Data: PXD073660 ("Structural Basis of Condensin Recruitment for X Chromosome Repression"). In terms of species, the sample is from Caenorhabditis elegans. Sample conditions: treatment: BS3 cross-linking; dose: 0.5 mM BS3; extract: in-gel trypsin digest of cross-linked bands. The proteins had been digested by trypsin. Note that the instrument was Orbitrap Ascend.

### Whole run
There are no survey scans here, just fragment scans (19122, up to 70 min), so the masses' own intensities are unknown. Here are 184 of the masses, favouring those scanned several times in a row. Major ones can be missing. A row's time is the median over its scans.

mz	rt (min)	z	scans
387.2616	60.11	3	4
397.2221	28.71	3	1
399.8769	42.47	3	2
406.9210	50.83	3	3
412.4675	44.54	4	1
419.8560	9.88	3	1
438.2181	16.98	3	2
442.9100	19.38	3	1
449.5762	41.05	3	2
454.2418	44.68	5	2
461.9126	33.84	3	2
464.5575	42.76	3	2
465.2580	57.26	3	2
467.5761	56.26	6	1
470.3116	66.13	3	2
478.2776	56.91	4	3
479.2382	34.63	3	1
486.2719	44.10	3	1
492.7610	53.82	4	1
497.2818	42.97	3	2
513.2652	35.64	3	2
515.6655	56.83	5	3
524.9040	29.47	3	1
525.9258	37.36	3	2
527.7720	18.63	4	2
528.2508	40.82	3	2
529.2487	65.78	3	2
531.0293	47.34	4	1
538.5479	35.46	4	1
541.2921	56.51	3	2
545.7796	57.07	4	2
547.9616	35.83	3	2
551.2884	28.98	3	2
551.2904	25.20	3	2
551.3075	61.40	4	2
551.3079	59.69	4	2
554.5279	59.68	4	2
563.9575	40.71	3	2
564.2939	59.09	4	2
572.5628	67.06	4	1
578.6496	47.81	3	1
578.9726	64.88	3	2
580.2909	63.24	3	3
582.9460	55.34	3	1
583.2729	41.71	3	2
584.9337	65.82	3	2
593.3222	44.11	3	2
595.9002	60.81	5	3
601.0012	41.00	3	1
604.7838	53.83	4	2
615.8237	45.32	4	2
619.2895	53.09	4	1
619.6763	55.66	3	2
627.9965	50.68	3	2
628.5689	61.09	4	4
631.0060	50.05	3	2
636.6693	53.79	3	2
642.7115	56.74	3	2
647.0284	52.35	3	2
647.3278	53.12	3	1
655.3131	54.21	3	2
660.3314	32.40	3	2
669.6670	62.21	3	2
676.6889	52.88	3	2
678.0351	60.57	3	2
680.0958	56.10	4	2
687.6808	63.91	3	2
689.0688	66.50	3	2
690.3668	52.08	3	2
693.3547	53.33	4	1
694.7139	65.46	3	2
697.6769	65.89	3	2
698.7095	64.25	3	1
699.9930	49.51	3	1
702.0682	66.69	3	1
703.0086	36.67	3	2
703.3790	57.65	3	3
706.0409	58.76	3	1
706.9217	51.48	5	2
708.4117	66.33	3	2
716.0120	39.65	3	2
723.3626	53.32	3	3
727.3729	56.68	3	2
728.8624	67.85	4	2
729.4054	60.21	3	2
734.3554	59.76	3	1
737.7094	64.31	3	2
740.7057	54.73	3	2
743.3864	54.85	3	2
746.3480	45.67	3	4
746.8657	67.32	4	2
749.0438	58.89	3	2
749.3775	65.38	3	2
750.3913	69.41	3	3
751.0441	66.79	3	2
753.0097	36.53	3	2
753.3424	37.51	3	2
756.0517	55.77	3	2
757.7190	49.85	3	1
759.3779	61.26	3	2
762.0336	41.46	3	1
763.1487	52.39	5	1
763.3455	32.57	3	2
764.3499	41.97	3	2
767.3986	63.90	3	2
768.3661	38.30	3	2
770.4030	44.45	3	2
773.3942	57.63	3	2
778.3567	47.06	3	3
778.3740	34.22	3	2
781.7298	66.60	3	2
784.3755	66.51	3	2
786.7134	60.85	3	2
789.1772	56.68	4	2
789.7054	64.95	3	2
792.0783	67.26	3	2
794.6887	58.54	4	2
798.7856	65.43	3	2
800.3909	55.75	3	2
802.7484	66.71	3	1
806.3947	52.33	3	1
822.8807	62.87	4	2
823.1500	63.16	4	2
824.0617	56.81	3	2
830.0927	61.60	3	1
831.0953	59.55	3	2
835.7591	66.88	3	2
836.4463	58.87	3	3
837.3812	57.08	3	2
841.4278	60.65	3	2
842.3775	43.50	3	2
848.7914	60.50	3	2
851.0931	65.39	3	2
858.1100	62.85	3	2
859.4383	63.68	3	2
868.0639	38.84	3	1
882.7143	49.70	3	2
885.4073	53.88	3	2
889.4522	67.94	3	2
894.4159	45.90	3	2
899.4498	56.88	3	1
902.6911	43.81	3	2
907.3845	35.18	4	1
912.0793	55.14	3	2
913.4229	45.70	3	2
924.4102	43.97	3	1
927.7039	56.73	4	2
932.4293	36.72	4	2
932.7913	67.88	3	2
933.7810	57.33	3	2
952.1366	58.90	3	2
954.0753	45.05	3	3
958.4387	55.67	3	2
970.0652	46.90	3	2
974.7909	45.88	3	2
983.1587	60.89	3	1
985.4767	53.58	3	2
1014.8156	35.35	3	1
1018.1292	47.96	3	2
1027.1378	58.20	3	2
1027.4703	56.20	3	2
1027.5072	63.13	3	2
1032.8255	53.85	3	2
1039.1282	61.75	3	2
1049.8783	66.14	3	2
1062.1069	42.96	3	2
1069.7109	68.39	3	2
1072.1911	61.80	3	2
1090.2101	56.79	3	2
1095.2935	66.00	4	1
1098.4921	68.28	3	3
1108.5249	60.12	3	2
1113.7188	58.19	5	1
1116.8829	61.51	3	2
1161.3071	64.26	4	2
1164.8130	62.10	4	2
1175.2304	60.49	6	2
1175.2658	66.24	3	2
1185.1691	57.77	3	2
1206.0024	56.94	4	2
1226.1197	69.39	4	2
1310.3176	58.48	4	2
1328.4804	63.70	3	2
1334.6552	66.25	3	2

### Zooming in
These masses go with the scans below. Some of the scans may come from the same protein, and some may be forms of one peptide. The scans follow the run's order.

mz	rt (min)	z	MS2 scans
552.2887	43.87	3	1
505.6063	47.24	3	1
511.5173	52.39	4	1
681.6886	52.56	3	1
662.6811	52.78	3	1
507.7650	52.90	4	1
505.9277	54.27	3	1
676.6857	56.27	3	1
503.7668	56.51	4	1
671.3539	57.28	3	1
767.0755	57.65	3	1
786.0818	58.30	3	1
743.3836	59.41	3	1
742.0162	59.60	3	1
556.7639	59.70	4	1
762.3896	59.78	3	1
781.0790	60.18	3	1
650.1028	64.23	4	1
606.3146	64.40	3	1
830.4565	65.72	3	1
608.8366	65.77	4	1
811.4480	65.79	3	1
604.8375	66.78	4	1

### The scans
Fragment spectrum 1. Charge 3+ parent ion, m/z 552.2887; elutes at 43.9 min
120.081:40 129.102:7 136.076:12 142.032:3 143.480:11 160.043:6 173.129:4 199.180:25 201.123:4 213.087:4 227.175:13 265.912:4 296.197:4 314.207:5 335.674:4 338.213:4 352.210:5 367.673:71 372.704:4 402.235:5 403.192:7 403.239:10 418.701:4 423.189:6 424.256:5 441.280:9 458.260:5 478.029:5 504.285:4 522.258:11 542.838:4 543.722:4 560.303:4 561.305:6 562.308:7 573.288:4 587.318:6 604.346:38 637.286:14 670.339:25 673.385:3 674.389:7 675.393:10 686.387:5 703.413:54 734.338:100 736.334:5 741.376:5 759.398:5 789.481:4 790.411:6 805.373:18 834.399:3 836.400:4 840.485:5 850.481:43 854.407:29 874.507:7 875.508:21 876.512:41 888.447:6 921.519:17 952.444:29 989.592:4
Peak assignments: immonium F = 120.081 | y1-H2O = 129.102 | immonium Y = 136.076 | internal-PD = 213.087 | b3-NH3 = 296.197 | y6-CH4SO^2 = 335.674 | b6^2 = 352.210 | y6^2 = 367.673 | y7^2 = 403.192 | y3 = 423.189 | b4-NH3 = 424.256 | b4 = 441.280 | y4-CH4SO = 458.260 | y4 = 522.258 | y5-CH4SO = 573.288 | b5-NH3 = 587.318 | b5 = 604.346 | y5 = 637.286 | y6-CH4SO = 670.339 | b6-NH3 = 686.387 | b6 = 703.413 | y6 = 734.338 | y7-CH4SO = 741.376 | y7 = 805.373 | b7 = 850.481 | y8-CH4SO = 888.447 | b8 = 921.519 | y8 = 952.444
Plausible peptides:
1. KAIQYVFAPDVM[Oxidation]EK, 0.99

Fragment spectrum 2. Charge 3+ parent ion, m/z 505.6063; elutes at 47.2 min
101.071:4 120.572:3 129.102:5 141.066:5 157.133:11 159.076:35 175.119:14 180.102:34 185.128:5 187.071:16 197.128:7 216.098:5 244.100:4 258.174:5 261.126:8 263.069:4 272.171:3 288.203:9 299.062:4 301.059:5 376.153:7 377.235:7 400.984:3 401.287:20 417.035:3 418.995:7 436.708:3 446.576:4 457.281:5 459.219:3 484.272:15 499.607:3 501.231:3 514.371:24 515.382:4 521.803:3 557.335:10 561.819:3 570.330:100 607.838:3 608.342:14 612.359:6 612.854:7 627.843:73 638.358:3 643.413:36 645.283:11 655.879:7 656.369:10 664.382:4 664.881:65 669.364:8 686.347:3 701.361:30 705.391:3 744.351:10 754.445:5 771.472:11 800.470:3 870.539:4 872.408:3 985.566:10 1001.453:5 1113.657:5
Peak assignments: immonium Q = 101.071 | a2 = 159.076 | y1 = 175.119 | b2 = 187.071 | internal-SQ = 216.098 | y2 = 288.203 | y6-H2O^2 = 377.235 | y3 = 401.287 | b8^2 = 436.708 | internal-SQKD = 459.219 | precursor-H2O^3 = 499.607 | b9^2 = 501.231 | y4 = 514.371 | y9^2 = 557.335 | y10-H2O^2 = 612.359 | y10-NH3^2 = 612.854 | y5 = 643.413 | b6 = 645.283 | y11-H2O^2 = 655.879 | y11-NH3^2 = 656.369 | y11^2 = 664.881 | b7 = 744.351 | y6-NH3 = 754.445 | y6 = 771.472 | y7 = 870.539 | b8 = 872.408 | y8 = 985.566 | b9 = 1001.453 | y9 = 1113.657
Plausible peptides:
1. DASQKDVQELLLR, 0.90

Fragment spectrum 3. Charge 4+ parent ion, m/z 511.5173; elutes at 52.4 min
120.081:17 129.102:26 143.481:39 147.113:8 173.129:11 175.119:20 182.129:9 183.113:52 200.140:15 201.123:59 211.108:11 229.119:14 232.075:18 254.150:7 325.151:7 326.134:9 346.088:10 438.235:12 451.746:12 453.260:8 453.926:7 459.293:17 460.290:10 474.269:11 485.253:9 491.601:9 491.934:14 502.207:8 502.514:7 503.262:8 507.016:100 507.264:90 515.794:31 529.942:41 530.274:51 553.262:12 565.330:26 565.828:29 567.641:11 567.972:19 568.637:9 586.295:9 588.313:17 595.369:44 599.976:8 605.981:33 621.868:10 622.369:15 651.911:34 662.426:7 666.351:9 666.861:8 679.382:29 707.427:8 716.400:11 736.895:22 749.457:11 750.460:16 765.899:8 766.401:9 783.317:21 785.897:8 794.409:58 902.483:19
Peak assignments: y1 = 175.119 | a2 = 200.140 | internal-DL-CO = 201.123 | b2-NH3 = 211.108 | internal-DL = 229.119 | b3-H2O = 325.151 | b3-NH3 = 326.134 | internal-DDD = 346.088 | b4-H2O = 438.235 | y6^2 = 451.746 | y10^3 = 453.260 | y11^3 = 491.601 | y11^3 13C = 491.934 | precursor-H2O^4 = 507.016 | precursor-NH3^4 = 507.264 | y7^2 = 515.794 | y12^3 = 529.942 | y12^3 13C = 530.274 | b5-H2O = 553.262 | y8^2 = 565.330 | y8^2 13C = 565.828 | y13^3 = 567.641 | y13^3 13C = 567.972 | y4 = 588.313 | y14^3 = 605.981 | y9^2 = 621.868 | y9^2 13C = 622.369 | y10^2 = 679.382 | y5 = 716.400 | y11^2 = 736.895 | b7-H2O = 783.317 | y12-NH3^2 = 785.897 | y12^2 = 794.409 | y6 = 902.483
Plausible peptides:
1. QVDLDDDIVKWKD[Carbamidomethyl]IQR, 0.65
2. QVDLDDDIVKWK[Carbamidomethyl]DIQR, 0.05

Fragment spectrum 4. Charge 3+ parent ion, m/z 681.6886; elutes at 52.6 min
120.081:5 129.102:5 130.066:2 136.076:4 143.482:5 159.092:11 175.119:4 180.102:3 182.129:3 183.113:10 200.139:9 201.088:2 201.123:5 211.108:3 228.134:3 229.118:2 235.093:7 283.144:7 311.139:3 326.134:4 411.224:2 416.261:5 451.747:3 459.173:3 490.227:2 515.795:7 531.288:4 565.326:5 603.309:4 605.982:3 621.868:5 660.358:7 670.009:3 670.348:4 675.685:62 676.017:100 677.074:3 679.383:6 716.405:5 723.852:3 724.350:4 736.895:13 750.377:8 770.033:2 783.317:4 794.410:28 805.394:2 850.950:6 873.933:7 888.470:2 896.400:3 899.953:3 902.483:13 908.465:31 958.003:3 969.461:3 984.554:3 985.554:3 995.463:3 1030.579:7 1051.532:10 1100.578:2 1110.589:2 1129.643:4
Peak assignments: immonium W = 159.092 | y1 = 175.119 | a2 = 200.139 | internal-DL-CO = 201.123 | b2-NH3 = 211.108 | b2 = 228.134 | internal-DL = 229.118 | b3-NH3 = 326.134 | y3 = 416.261 | y6^2 = 451.747 | internal-DLDD = 459.173 | y7^2 = 515.795 | y4 = 531.288 | y8^2 = 565.326 | y14^3 = 605.982 | y9^2 = 621.868 | precursor-H2O^3 = 675.685 | precursor-NH3^3 = 676.017 | y10^2 = 679.383 | y5 = 716.405 | y11^2 = 736.895 | b7-H2O = 783.317 | y12^2 = 794.410 | b13-H2O^2 = 805.394 | y13^2 = 850.950 | b8-H2O = 896.400 | y14-NH3^2 = 899.953 | y6 = 902.483 | y14^2 = 908.465 | y15^2 = 958.003 | b9-H2O = 995.463 | y7 = 1030.579 | y8 = 1129.643
Plausible peptides:
1. QVDLDDDIVKWK[Carbamidomethyl]DIQR, 0.90

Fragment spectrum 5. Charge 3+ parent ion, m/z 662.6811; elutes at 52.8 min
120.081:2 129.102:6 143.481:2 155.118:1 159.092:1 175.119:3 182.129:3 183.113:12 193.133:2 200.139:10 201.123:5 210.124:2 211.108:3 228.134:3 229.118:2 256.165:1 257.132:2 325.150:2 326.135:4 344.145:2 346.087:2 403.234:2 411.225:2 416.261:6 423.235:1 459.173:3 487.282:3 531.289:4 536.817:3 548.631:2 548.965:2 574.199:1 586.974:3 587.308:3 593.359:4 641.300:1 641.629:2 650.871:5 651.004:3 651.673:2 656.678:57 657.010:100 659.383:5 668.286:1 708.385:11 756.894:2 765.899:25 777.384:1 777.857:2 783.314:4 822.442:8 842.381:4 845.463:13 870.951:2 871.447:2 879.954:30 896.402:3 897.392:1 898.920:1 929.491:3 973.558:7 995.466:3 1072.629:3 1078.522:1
Against scan 4, this peptide measures about 57.02 Da lighter. Recurring here: scan 4's b2, y1, y3 and y4. Moved by the same mass, divided by the ion's charge: that scan's y5 to 659.383, y6 to 845.463, y6^2 to 423.235, y7 to 973.558, y7^2 to 487.282.
Peak assignments: immonium W = 159.092 | y1 = 175.119 | a2 = 200.139 | internal-DL-CO = 201.123 | b2-H2O = 210.124 | b2-NH3 = 211.108 | b2 = 228.134 | internal-DL = 229.118 | b3-H2O = 325.150 | b3-NH3 = 326.135 | internal-DLD = 344.145 | internal-DDD = 346.087 | y3 = 416.261 | y6^2 = 423.235 | internal-DLDD = 459.173 | y7^2 = 487.282 | y4 = 531.289 | y8^2 = 536.817 | y13^3 = 548.631 | y13^3 13C = 548.965 | y14^3 = 586.974 | y14^3 13C = 587.308 | y9^2 = 593.359 | y10^2 = 650.871 | precursor-H2O^3 = 656.678 | precursor-NH3^3 = 657.010 | y5 = 659.383 | b6-H2O = 668.286 | y11^2 = 708.385 | y12-H2O^2 = 756.894 | y12^2 = 765.899 | b13-NH3^2 = 777.384 | b7-H2O = 783.314 | y13^2 = 822.442 | y6 = 845.463 | y14-H2O^2 = 870.951 | y14-NH3^2 = 871.447 | y14^2 = 879.954 | b8-H2O = 896.402 | b8-NH3 = 897.392 | y15^2 = 929.491 | y7 = 973.558 | b9-H2O = 995.466 | y8 = 1072.629
Plausible peptides:
1. QVDLDDDIVKWKDIQR, 0.99

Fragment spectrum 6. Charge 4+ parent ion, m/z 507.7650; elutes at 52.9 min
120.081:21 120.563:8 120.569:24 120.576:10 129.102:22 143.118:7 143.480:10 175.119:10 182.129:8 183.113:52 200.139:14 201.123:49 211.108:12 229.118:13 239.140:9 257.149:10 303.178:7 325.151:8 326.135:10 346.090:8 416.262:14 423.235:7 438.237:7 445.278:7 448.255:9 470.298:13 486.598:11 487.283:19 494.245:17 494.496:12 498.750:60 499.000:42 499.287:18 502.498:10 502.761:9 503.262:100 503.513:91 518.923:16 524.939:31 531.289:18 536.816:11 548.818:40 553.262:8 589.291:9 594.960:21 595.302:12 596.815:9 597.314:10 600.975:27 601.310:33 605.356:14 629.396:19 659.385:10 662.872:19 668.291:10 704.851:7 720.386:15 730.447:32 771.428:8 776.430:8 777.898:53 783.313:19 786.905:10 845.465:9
Peak assignments: none
Plausible peptides: unassigned

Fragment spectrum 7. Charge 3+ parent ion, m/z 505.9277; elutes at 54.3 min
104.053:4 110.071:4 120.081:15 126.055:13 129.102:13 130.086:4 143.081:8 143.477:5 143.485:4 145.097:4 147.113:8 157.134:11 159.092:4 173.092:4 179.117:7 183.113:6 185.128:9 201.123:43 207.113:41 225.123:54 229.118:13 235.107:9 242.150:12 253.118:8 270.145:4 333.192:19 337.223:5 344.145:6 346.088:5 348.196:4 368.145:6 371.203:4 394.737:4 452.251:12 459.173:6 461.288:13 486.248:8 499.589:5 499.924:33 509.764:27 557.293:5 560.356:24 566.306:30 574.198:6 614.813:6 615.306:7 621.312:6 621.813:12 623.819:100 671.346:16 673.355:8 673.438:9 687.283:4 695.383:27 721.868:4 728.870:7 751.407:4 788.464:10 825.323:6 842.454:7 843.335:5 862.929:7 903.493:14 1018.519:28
Peak assignments: y1-H2O = 129.102 | y1-NH3 = 130.086 | a1 = 143.081 | y1 = 147.113 | immonium W = 159.092 | internal-DL-CO = 201.123 | internal-DL = 229.118 | a2 = 242.150 | b2-NH3 = 253.118 | b2 = 270.145 | y2 = 333.192 | y5^2 = 337.223 | internal-DLD = 344.145 | internal-DDD = 346.088 | b3-NH3 = 368.145 | y6^2 = 394.737 | y7^2 = 452.251 | internal-DLDD = 459.173 | y3 = 461.288 | precursor-H2O^3 = 499.924 | y8^2 = 509.764 | y4 = 560.356 | y9^2 = 566.306 | y10-H2O^2 = 614.813 | y10-NH3^2 = 615.306 | y10^2 = 623.819 | y11^2 = 673.355 | y5 = 673.438 | y6 = 788.464 | b7-H2O = 825.323 | b7 = 843.335 | y7 = 903.493 | y8 = 1018.519
Plausible peptides:
1. [Acetyl]-QVDLDDDIVKWK, 0.80

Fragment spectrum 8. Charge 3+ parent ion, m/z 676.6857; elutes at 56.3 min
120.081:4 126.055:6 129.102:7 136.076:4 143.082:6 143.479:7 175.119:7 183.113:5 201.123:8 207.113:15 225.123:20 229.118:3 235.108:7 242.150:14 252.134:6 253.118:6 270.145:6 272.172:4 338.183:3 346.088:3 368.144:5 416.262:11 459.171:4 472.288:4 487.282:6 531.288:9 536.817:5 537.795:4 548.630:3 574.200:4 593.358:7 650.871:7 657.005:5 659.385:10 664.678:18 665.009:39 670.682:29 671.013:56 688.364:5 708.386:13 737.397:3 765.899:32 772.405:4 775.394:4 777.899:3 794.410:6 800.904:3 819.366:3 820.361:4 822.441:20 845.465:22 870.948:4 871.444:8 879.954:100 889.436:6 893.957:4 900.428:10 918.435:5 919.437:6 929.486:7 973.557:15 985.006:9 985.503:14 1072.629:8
Compared with scan 4, this peptide measures about 15.01 Da lighter. Shared peaks include that scan's y1, y3 and y4.
Peak assignments: a1 = 143.082 | y1 = 175.119 | internal-DL-CO = 201.123 | internal-DL = 229.118 | a2 = 242.150 | b2-H2O = 252.134 | b2-NH3 = 253.118 | b2 = 270.145 | internal-DDD = 346.088 | b3-NH3 = 368.144 | y3 = 416.262 | internal-DLDD = 459.171 | y7^2 = 487.282 | y4 = 531.288 | y8^2 = 536.817 | y13^3 = 548.630 | y9^2 = 593.358 | y10^2 = 650.871 | y5 = 659.385 | precursor-H2O^3 = 670.682 | precursor-NH3^3 = 671.013 | y11^2 = 708.386 | y12^2 = 765.899 | y13^2 = 822.441 | y6 = 845.465 | y14-H2O^2 = 870.948 | y14-NH3^2 = 871.444 | y14^2 = 879.954 | y15^2 = 929.486 | y7 = 973.557 | y8 = 1072.629
Plausible peptides:
1. [Acetyl]-QVDLDDDIVKWKDIQR, 0.70

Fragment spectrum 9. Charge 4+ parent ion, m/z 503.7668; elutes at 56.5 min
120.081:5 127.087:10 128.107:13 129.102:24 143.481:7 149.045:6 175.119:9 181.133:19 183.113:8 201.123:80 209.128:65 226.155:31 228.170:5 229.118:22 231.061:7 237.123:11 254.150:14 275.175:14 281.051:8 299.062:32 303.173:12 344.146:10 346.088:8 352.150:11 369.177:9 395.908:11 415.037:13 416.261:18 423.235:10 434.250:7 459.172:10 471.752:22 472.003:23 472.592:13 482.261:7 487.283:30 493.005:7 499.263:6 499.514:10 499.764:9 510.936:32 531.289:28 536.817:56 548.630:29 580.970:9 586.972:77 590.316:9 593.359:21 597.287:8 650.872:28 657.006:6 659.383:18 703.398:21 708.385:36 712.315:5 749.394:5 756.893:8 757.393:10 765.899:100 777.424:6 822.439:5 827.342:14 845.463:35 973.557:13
Compared with scan 5, this peptide measures about 26.02 Da heavier. Shared peaks include scan 5's y8^2, y9^2, y10^2, y11^2, y12^2, y13^2, y13^3 and y14^3. Moved by the same mass: that scan's b2 to 254.150.
Peak assignments: a1 = 127.087 | y1 = 175.119 | internal-DL-CO = 201.123 | a2 = 226.155 | internal-VK = 228.170 | internal-DL = 229.118 | internal-DD = 231.061 | b2-NH3 = 237.123 | b2 = 254.150 | internal-DLD = 344.146 | internal-DDD = 346.088 | b3-NH3 = 352.150 | b3 = 369.177 | y9^3 = 395.908 | y3 = 416.261 | y6^2 = 423.235 | y10^3 = 434.250 | internal-DLDD = 459.172 | y11^3 = 472.592 | b4 = 482.261 | y7^2 = 487.283 | precursor-H2O^4 = 499.263 | precursor-NH3^4 = 499.514 | precursor-NH3^4 13C = 499.764 | y12^3 = 510.936 | y4 = 531.289 | y8^2 = 536.817 | y13^3 = 548.630 | y14^3 = 586.972 | y9^2 = 593.359 | b5 = 597.287 | y10^2 = 650.872 | y5 = 659.383 | y11^2 = 708.385 | b6 = 712.315 | y12-H2O^2 = 756.893 | y12-NH3^2 = 757.393 | y12^2 = 765.899 | y13^2 = 822.439 | b7 = 827.342 | y6 = 845.463 | y7 = 973.557
Plausible peptides:
1. [Delta:H(2)C(2)]-QVDLDDDIVKWKDIQR, 0.70

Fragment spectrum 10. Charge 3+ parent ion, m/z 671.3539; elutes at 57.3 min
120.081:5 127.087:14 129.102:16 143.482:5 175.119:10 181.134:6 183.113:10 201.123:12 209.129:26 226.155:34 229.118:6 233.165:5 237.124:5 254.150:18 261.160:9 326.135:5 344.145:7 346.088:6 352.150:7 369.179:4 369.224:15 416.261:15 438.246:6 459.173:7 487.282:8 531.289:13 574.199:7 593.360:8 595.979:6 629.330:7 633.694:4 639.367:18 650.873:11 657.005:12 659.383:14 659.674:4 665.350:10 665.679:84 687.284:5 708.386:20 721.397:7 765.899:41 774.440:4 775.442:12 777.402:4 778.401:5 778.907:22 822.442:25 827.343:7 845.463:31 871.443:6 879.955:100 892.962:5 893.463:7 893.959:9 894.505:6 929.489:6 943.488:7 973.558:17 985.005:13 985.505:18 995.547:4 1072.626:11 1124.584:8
Against scan 5, this peptide measures about 26.02 Da heavier. Shared peaks include scan 5's y8, y9^2, y10^2, y11^2, y12^2, y13^2, y14^2 and y15^2. Moved by the same mass: that scan's b2 to 254.150.
Peak assignments: a1 = 127.087 | y1 = 175.119 | internal-DL-CO = 201.123 | a2 = 226.155 | internal-DL = 229.118 | b2-NH3 = 237.124 | b2 = 254.150 | internal-DLD = 344.145 | internal-DDD = 346.088 | b3-NH3 = 352.150 | b3 = 369.179 | y3 = 416.261 | internal-DLDD = 459.173 | y7^2 = 487.282 | y4 = 531.289 | y9^2 = 593.360 | y10^2 = 650.873 | y5 = 659.383 | precursor-H2O^3 = 665.350 | precursor-NH3^3 = 665.679 | y11^2 = 708.386 | y12^2 = 765.899 | y13^2 = 822.442 | b7 = 827.343 | y6 = 845.463 | y14-NH3^2 = 871.443 | y14^2 = 879.955 | y15^2 = 929.489 | y7 = 973.558 | y8 = 1072.626
Plausible peptides:
1. [Delta:H(2)C(2)]-QVDLDDDIVKWKDIQR, 0.85

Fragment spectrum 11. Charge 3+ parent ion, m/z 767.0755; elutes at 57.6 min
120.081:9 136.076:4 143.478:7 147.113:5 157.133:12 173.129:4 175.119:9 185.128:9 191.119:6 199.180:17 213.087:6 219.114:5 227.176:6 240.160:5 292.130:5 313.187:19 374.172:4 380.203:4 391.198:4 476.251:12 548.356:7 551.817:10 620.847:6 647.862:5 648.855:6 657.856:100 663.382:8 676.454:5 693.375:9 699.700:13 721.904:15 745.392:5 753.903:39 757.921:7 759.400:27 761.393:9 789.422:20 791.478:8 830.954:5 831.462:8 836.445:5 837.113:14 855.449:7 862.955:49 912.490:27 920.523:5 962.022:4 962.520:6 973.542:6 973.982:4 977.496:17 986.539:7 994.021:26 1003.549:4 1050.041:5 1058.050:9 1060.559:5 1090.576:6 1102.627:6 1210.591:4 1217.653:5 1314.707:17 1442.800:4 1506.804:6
Peak assignments: none
Plausible peptides: no confident match

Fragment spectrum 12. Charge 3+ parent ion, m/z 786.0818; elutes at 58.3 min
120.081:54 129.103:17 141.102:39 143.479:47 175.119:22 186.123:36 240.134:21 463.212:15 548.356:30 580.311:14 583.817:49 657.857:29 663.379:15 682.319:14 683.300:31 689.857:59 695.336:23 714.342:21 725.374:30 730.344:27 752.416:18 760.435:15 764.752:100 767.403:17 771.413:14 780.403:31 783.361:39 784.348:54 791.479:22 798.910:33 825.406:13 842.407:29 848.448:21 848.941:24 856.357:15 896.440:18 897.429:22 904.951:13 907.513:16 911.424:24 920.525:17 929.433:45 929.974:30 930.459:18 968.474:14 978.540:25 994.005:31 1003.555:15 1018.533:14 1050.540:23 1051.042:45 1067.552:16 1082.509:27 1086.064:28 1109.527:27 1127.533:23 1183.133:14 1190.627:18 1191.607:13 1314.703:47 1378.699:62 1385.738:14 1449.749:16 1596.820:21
Peak assignments: b2-H2O^2 = 120.081 | y1 = 175.119 | b2-NH3 = 240.134 | y4 = 548.356 | y9^2 = 583.817 | y11-CH4SO^2 = 657.857 | y5 = 663.379 | y11^2 = 689.857 | y12^2 = 725.374 | b6 = 760.435 | precursor-CH4SO^3 = 764.752 | precursor-NH3^3 = 780.403 | y6 = 791.479 | y13^2 = 798.910 | y14^2 = 848.448 | b15-NH3^2 = 896.440 | b15^2 = 904.951 | b7 = 907.513 | y7 = 920.525 | y15^2 = 929.974 | b8 = 978.540 | y16^2 = 994.005 | y8-CH4SO = 1003.555 | y17^2 = 1050.540 | y17^2 13C = 1051.042 | y8 = 1067.552 | y18^2 = 1086.064 | b10 = 1190.627 | y11-CH4SO = 1314.703 | y11 = 1378.699 | y12-CH4SO = 1385.738 | y12 = 1449.749 | y13 = 1596.820
Plausible peptides:
1. K[Carbamidomethyl]AIQYVFAPDVM[Oxidation]EKDFLLR, 0.80
2. [Carbamidomethyl]-KAIQYVFAPDVM[Oxidation]EKDFLLR, 0.10

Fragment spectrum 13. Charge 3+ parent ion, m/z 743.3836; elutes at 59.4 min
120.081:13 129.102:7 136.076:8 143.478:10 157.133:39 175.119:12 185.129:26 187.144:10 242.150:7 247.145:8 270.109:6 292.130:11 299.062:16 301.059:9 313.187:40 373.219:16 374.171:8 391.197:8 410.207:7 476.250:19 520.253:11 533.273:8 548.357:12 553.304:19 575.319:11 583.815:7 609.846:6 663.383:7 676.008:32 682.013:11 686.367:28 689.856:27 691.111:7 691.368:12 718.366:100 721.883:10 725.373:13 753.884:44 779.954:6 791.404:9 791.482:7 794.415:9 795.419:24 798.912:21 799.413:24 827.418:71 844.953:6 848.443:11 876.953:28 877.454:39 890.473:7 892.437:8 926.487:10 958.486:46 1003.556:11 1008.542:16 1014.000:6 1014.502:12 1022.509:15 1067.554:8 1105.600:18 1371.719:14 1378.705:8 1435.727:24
Peak assignments: immonium F = 120.081 | immonium Y = 136.076 | a2 = 157.133 | y1 = 175.119 | b2 = 185.129 | internal-IQ = 242.150 | internal-VF = 247.145 | internal-PD[Carbamidomethyl] = 270.109 | internal-QY = 292.130 | b3 = 313.187 | internal-QYV = 391.197 | internal-YVF = 410.207 | b4 = 476.250 | y4 = 548.357 | b5 = 575.319 | y9^2 = 583.815 | y5 = 663.383 | y16^3 = 682.013 | y11-CH4SO^2 = 686.367 | y11^2 = 718.366 | y12-CH4SO^2 = 721.883 | y12^2 = 753.884 | y6 = 791.482 | y13-CH4SO^2 = 795.419 | y13^2 = 827.418 | y14-CH4SO^2 = 844.953 | y14^2 = 876.953 | y14^2 13C = 877.454 | b8 = 890.473 | y15-CH4SO^2 = 926.487 | y15^2 = 958.486 | y8-CH4SO = 1003.556 | y16-NH3^2 = 1014.000 | y16-NH3^2 13C = 1014.502 | y16^2 = 1022.509 | y8 = 1067.554 | y11-CH4SO = 1371.719 | y11 = 1435.727
Plausible peptides:
1. AIQYVFAPD[Carbamidomethyl]VM[Oxidation]EKDFLLR, 0.85

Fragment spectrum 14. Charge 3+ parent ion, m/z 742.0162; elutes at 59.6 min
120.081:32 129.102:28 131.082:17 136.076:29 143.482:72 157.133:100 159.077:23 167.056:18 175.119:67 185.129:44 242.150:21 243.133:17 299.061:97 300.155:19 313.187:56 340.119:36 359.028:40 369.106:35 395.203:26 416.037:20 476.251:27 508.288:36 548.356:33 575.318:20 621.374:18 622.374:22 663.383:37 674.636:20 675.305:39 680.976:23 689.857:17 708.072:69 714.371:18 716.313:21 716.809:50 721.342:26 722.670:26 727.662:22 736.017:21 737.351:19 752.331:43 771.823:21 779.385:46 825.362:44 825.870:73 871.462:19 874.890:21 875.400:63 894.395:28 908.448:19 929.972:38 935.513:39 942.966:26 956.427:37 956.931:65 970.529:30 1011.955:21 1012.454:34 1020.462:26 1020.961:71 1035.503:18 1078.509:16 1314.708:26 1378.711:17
Peak assignments: immonium F = 120.081 | immonium Y = 136.076 | a2 = 157.133 | y1 = 175.119 | b2 = 185.129 | b3 = 313.187 | b4 = 476.251 | y4 = 548.356 | b5 = 575.318 | y5 = 663.383 | y11^2 = 716.313 | precursor-H2O^3 = 736.017 | y13^2 = 825.362 | y13^2 13C = 825.870 | y14^2 = 874.890 | y15^2 = 956.427 | y15^2 13C = 956.931 | y16-NH3^2 = 1011.955 | y16-NH3^2 13C = 1012.454 | y16^2 = 1020.462
Plausible peptides:
1. AIQYVFAPDVM[Oxidation]EKDFLLR with an iron(III) ion in place of three protons (+52.911 Da); the site is not settled, 0.40

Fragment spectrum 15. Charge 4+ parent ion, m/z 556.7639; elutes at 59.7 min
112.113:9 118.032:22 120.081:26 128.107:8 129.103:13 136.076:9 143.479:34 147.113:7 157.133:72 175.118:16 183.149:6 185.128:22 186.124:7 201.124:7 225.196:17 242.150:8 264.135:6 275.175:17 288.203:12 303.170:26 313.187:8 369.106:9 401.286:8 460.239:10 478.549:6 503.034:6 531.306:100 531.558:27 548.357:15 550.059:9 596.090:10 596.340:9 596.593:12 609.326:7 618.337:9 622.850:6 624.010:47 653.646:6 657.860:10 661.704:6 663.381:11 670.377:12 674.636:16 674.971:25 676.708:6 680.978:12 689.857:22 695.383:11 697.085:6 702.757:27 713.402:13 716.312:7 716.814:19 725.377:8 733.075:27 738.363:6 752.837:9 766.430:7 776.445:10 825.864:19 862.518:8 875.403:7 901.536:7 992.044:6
Peak assignments: none
Plausible peptides: unknown

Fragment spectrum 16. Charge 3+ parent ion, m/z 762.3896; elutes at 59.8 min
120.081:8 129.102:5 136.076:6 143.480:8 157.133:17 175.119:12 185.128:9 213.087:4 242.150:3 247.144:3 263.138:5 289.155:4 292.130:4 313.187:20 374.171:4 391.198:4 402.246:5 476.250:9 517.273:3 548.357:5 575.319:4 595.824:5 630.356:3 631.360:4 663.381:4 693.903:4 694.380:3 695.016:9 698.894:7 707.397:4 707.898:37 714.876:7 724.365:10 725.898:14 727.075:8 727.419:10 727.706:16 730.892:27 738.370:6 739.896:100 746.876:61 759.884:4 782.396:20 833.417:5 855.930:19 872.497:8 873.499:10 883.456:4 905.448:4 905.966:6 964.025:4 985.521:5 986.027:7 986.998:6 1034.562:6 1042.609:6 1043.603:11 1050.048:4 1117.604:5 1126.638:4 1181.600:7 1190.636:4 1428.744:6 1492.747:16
Peak assignments: none
Plausible peptides: not identified

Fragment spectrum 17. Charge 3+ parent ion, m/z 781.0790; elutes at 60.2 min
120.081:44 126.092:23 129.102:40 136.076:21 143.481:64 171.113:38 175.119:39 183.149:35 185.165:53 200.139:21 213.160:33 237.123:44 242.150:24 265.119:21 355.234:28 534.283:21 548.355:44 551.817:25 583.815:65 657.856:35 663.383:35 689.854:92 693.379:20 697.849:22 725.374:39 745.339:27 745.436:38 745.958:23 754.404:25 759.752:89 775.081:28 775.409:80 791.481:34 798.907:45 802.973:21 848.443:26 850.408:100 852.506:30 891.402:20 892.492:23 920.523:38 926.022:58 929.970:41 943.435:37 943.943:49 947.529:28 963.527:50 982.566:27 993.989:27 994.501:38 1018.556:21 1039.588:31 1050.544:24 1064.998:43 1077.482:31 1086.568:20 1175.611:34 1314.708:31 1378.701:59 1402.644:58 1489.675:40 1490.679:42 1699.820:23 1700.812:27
Compared with scan 13, this peptide measures about 113.09 Da heavier. Shared peaks include that scan's y1, y4, y5, y6 and y9^2.
Peak assignments: immonium F = 120.081 | immonium Y = 136.076 | b1 = 171.113 | y1 = 175.119 | b2 = 242.150 | b3 = 355.234 | y8^2 = 534.283 | y4 = 548.355 | y9-CH4SO^2 = 551.817 | y9^2 = 583.815 | y11-CH4SO^2 = 657.856 | y5 = 663.383 | y11^2 = 689.854 | y12-CH4SO^2 = 693.379 | y12^2 = 725.374 | precursor-CH4SO^3 = 759.752 | precursor-H2O^3 = 775.081 | precursor-NH3^3 = 775.409 | y6 = 791.481 | y13^2 = 798.907 | y14^2 = 848.443 | b7 = 892.492 | y7 = 920.523 | y15^2 = 929.970 | b8 = 963.527 | y17^2 = 1050.544 | b10 = 1175.611 | y11-CH4SO = 1314.708 | y11 = 1378.701
Plausible peptides:
1. [Acetyl]-KAIQYVFAPDVM[Oxidation]EKDFLLR, 0.55

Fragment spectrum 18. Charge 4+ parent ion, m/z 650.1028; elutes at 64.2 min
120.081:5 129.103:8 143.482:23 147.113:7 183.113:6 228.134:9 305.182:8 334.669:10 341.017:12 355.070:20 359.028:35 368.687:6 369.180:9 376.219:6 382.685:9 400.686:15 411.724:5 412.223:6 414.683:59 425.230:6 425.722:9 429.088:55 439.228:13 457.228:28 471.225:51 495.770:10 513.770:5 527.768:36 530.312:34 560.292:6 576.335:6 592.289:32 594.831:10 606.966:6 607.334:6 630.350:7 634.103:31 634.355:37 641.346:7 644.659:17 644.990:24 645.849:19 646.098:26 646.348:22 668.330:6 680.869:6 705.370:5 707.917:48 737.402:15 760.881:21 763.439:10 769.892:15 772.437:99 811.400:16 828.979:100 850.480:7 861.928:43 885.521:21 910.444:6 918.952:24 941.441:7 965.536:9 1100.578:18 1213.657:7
Peak assignments: y1-H2O = 129.103 | y1 = 147.113 | internal-IN = 228.134 | y3 = 305.182 | b5^2 = 334.669 | y4 = 376.219 | b6^2 = 414.683 | b7^2 = 471.225 | b8^2 = 527.768 | y10^2 = 530.312 | y6 = 576.335 | b9^2 = 592.289 | y11^2 = 594.831 | precursor-CH4SO^4 = 634.103 | precursor-CH4SO^4 13C = 634.355 | precursor-NH3^4 = 645.849 | precursor-NH3^4 13C = 646.098 | precursor-NH3^4 13C2 = 646.348 | b5 = 668.330 | b11^2 = 705.370 | y13^2 = 707.917 | b12-H2O^2 = 760.881 | y14-H2O^2 = 763.439 | b12^2 = 769.892 | y14^2 = 772.437 | y15^2 = 828.979 | y16^2 = 885.521 | b7 = 941.441 | y17^2 = 965.536
Plausible peptides:
1. HRM[Oxidation]INC[Carbamidomethyl]LLELLELRVDTVAGTK, 0.99

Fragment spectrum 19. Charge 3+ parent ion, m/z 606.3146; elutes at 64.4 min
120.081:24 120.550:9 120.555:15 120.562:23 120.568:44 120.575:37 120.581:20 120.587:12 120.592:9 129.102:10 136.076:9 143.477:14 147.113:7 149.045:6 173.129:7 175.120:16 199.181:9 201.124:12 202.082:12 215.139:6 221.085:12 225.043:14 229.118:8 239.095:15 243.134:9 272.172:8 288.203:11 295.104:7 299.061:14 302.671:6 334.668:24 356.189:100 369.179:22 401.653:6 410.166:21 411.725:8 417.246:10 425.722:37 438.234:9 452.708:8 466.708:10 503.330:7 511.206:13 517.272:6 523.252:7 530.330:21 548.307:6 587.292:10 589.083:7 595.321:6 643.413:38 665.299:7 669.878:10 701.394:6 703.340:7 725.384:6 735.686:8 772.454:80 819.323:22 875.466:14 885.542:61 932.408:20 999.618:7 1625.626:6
Peak assignments: y1 = 175.120 | y2 = 288.203 | b5^2 = 334.668 | b6-NH3^2 = 401.653 | b6^2 = 410.166 | y3 = 417.246 | b7^2 = 466.708 | b8^2 = 523.252 | y4 = 530.330 | y5 = 643.413 | y6 = 772.454 | b6 = 819.323 | y7 = 885.542 | b7 = 932.408
Plausible peptides:
1. HRM[Oxidation]INC[Trioxidation]LLELLELR, 0.85

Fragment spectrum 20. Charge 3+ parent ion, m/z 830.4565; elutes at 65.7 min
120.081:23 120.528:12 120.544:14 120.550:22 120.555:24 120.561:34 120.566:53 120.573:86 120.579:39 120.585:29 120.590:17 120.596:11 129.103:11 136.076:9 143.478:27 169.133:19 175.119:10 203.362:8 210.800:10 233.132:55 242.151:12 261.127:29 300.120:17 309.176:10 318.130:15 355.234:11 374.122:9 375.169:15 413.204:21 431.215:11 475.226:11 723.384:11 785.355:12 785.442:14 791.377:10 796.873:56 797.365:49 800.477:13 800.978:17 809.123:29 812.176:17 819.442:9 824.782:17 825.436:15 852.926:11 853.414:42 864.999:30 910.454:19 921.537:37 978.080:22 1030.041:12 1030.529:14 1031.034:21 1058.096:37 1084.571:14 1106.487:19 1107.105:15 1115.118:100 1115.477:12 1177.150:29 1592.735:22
Peak assignments: y1-H2O = 129.103 | a2 = 233.132 | b2 = 261.127 | b3 = 375.169 | y14^2 = 800.477 | y14^2 13C = 800.978 | precursor-CH4SO^3 = 809.123 | precursor-NH3^3 = 824.782 | y15^2 = 864.999 | y16^2 = 921.537 | y17^2 = 978.080 | y18^2 = 1058.096 | y19^2 = 1115.118
Plausible peptides:
1. M[Oxidation]INC[Carbamidomethyl]LLELLELRVDTVAGTK[Carbamidomethyl]K, 0.20
2. M[Oxidation]INC[Carbamidomethyl]LLELLELRVD[Carbamidomethyl]TVAGTKK, 0.10
3. M[Oxidation]INC[Carbamidomethyl]LLELLE[Carbamidomethyl]LRVDTVAGTKK, 0.10

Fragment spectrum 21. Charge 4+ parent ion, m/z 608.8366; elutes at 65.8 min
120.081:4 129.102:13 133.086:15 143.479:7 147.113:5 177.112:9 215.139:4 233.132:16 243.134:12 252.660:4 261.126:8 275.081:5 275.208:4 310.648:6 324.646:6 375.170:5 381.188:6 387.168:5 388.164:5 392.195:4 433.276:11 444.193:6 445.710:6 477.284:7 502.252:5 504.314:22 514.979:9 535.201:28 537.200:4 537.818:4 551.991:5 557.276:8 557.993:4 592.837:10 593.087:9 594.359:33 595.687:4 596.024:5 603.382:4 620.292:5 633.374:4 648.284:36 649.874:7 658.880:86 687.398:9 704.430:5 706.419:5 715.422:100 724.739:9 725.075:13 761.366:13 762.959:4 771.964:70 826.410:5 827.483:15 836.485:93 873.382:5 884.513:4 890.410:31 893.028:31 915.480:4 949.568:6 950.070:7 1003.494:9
Peak assignments: y1-H2O = 129.102 | y1 = 147.113 | internal-LE-CO = 215.139 | a2 = 233.132 | internal-LE = 243.134 | y5^2 = 252.660 | b2 = 261.126 | internal-NC[Carbamidomethyl] = 275.081 | y2 = 275.208 | b3 = 375.170 | internal-INC[Carbamidomethyl] = 388.164 | y4 = 433.276 | y13^3 = 477.284 | y5 = 504.314 | y14^3 = 514.979 | b4 = 535.201 | y10^2 = 537.818 | y15^3 = 557.993 | precursor-CH4SO^4 = 592.837 | precursor-CH4SO^4 13C = 593.087 | y11^2 = 594.359 | y16^3 = 595.687 | y16^3 13C = 596.024 | y6 = 603.382 | a5 = 620.292 | b5 = 648.284 | y12-H2O^2 = 649.874 | y12^2 = 658.880 | y7-NH3 = 687.398 | y7 = 704.430 | y13-H2O^2 = 706.419 | y13^2 = 715.422 | y19^3 = 724.739 | y19^3 13C = 725.075 | b6 = 761.366 | y14-H2O^2 = 762.959 | y14^2 = 771.964 | b7-CH4SO = 826.410 | y15-H2O^2 = 827.483 | y15^2 = 836.485 | b7-NH3 = 873.382 | y16-NH3^2 = 884.513 | b7 = 890.410 | y16^2 = 893.028 | b15^2 = 915.480 | y17^2 = 949.568 | y17^2 13C = 950.070 | b8 = 1003.494
Plausible peptides:
1. M[Oxidation]INC[Carbamidomethyl]LLELLELRVDTVAGTKK, 0.99

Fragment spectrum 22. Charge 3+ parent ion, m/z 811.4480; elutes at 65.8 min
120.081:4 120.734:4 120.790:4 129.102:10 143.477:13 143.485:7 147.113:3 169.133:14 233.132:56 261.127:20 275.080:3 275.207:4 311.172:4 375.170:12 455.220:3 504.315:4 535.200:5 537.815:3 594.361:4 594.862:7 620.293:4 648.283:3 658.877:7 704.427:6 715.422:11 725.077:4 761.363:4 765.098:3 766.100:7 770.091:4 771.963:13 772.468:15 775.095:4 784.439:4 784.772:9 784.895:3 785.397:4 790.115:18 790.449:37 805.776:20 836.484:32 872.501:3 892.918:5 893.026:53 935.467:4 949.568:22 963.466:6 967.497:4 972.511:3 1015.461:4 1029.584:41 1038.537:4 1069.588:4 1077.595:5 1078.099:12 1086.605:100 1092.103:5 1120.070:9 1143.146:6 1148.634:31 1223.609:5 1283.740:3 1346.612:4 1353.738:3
The same neutral mass as scan 21, in a different charge state and at about the same time. Shared peaks include scan 21's y10^2, y11^2, y12^2, y13^2, y14^2, y15^2, y16^2 and y17^2.
Peak assignments: y1-H2O = 129.102 | y1 = 147.113 | a2 = 233.132 | b2 = 261.127 | internal-NC[Carbamidomethyl] = 275.080 | y2 = 275.207 | b3-CH4SO = 311.172 | b3 = 375.170 | y5 = 504.315 | b4 = 535.200 | y10^2 = 537.815 | y11^2 = 594.361 | b5 = 648.283 | y12^2 = 658.877 | y7 = 704.427 | y13^2 = 715.422 | b6 = 761.363 | y14^2 = 771.963 | y14^2 13C = 772.468 | precursor-CH4SO^3 = 790.115 | precursor-CH4SO^3 13C = 790.449 | precursor-NH3^3 = 805.776 | y15^2 = 836.484 | y16^2 = 893.026 | y17^2 = 949.568 | y18^2 = 1029.584 | y19-H2O^2 = 1077.595 | y19-NH3^2 = 1078.099 | y19^2 = 1086.605 | y20^2 = 1143.146
Plausible peptides:
1. M[Oxidation]INC[Carbamidomethyl]LLELLELRVDTVAGTKK, 0.99

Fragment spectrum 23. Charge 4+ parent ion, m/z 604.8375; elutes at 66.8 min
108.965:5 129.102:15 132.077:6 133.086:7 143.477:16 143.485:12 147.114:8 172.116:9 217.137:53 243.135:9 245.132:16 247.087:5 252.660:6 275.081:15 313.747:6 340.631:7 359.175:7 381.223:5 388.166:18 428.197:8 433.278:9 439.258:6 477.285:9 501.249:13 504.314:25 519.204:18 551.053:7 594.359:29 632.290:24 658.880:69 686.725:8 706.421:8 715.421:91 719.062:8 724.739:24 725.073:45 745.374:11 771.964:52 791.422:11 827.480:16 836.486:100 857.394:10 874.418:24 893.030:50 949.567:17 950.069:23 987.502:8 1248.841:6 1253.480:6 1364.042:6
Against scan 21, this peptide measures about 16.00 Da lighter. Shared peaks include scan 21's y12^2, y13^2, y13^3, y14^2, y15^2, y16^2, y17^2 and y19^3. Shifted by that mass: scan 21's b2 to 245.132, b3 to 359.175, b4 to 519.204, b5 to 632.290, b6 to 745.374.
Peak assignments: y1-H2O = 129.102 | y1 = 147.114 | a2 = 217.137 | internal-LE = 243.135 | b2 = 245.132 | internal-NC[Carbamidomethyl]-CO = 247.087 | y5^2 = 252.660 | internal-NC[Carbamidomethyl] = 275.081 | b3 = 359.175 | internal-INC[Carbamidomethyl] = 388.166 | y4 = 433.278 | y13^3 = 477.285 | internal-INC[Carbamidomethyl]L = 501.249 | y5 = 504.314 | b4 = 519.204 | y11^2 = 594.359 | b5 = 632.290 | y12^2 = 658.880 | y18^3 = 686.725 | y13-H2O^2 = 706.421 | y13^2 = 715.421 | y19^3 = 724.739 | y19^3 13C = 725.073 | b6 = 745.374 | y14^2 = 771.964 | y15-H2O^2 = 827.480 | y15^2 = 836.486 | b7-NH3 = 857.394 | b7 = 874.418 | y16^2 = 893.030 | y17^2 = 949.567 | y17^2 13C = 950.069 | b8 = 987.502
Plausible peptides:
1. MINC[Carbamidomethyl]LLELLELRVDTVAGTKK, 0.99

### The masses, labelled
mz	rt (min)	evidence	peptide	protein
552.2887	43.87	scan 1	KAIQYVFAPDVM[Oxidation]EK	dpy-28
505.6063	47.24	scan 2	DASQKDVQELLLR	dpy-27
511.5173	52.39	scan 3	QVDLDDDIVKWKD[Carbamidomethyl]IQR (uncertain)	dpy-28, if the peptide is right
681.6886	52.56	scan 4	QVDLDDDIVKWK[Carbamidomethyl]DIQR	dpy-28
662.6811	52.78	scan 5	QVDLDDDIVKWKDIQR	dpy-28
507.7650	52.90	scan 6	not assigned	-
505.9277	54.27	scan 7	[Acetyl]-QVDLDDDIVKWK (uncertain)	dpy-28, if the peptide is right
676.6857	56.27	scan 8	[Acetyl]-QVDLDDDIVKWKDIQR (uncertain)	dpy-28, if the peptide is right
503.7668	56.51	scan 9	[Delta:H(2)C(2)]-QVDLDDDIVKWKDIQR (uncertain)	dpy-28, if the peptide is right
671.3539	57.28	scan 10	[Delta:H(2)C(2)]-QVDLDDDIVKWKDIQR	dpy-28
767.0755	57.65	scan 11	not assigned	-
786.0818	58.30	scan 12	K[Carbamidomethyl]AIQYVFAPDVM[Oxidation]EKDFLLR (site uncertain)	dpy-28
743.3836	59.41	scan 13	AIQYVFAPD[Carbamidomethyl]VM[Oxidation]EKDFLLR	dpy-28
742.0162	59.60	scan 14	AIQYVFAPDVM[Oxidation]EKDFLLR + an iron(III) ion in place of three protons (+52.911 Da) (site open) (only a guess)	dpy-28, if the peptide is right
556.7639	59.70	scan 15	not assigned	-
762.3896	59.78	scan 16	not assigned	-
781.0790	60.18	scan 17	[Acetyl]-KAIQYVFAPDVM[Oxidation]EKDFLLR (uncertain)	dpy-28, if the peptide is right
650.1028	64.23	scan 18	HRM[Oxidation]INC[Carbamidomethyl]LLELLELRVDTVAGTK	dpy-28
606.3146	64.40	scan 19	HRM[Oxidation]INC[Trioxidation]LLELLELR	dpy-28
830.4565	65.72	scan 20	M[Oxidation]INC[Carbamidomethyl]LLELLELRVDTVAGTK[Carbamidomethyl]K (only a guess)	dpy-28, if the peptide is right
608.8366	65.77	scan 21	M[Oxidation]INC[Carbamidomethyl]LLELLELRVDTVAGTKK	dpy-28
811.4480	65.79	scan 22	M[Oxidation]INC[Carbamidomethyl]LLELLELRVDTVAGTKK	dpy-28
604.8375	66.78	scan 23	MINC[Carbamidomethyl]LLELLELRVDTVAGTKK	dpy-28

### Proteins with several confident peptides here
- Scans 1, 4, 5, 10, 12, 13, 18, 19, 21, 22 and 23: 7 peptides of Condensin complex subunit 1 (dpy-28, Q9U2M1). These scans cover residues 190-247 of its 1499 residues. Scans 3, 7, 8, 9, 14, 17 and 20 may belong here too.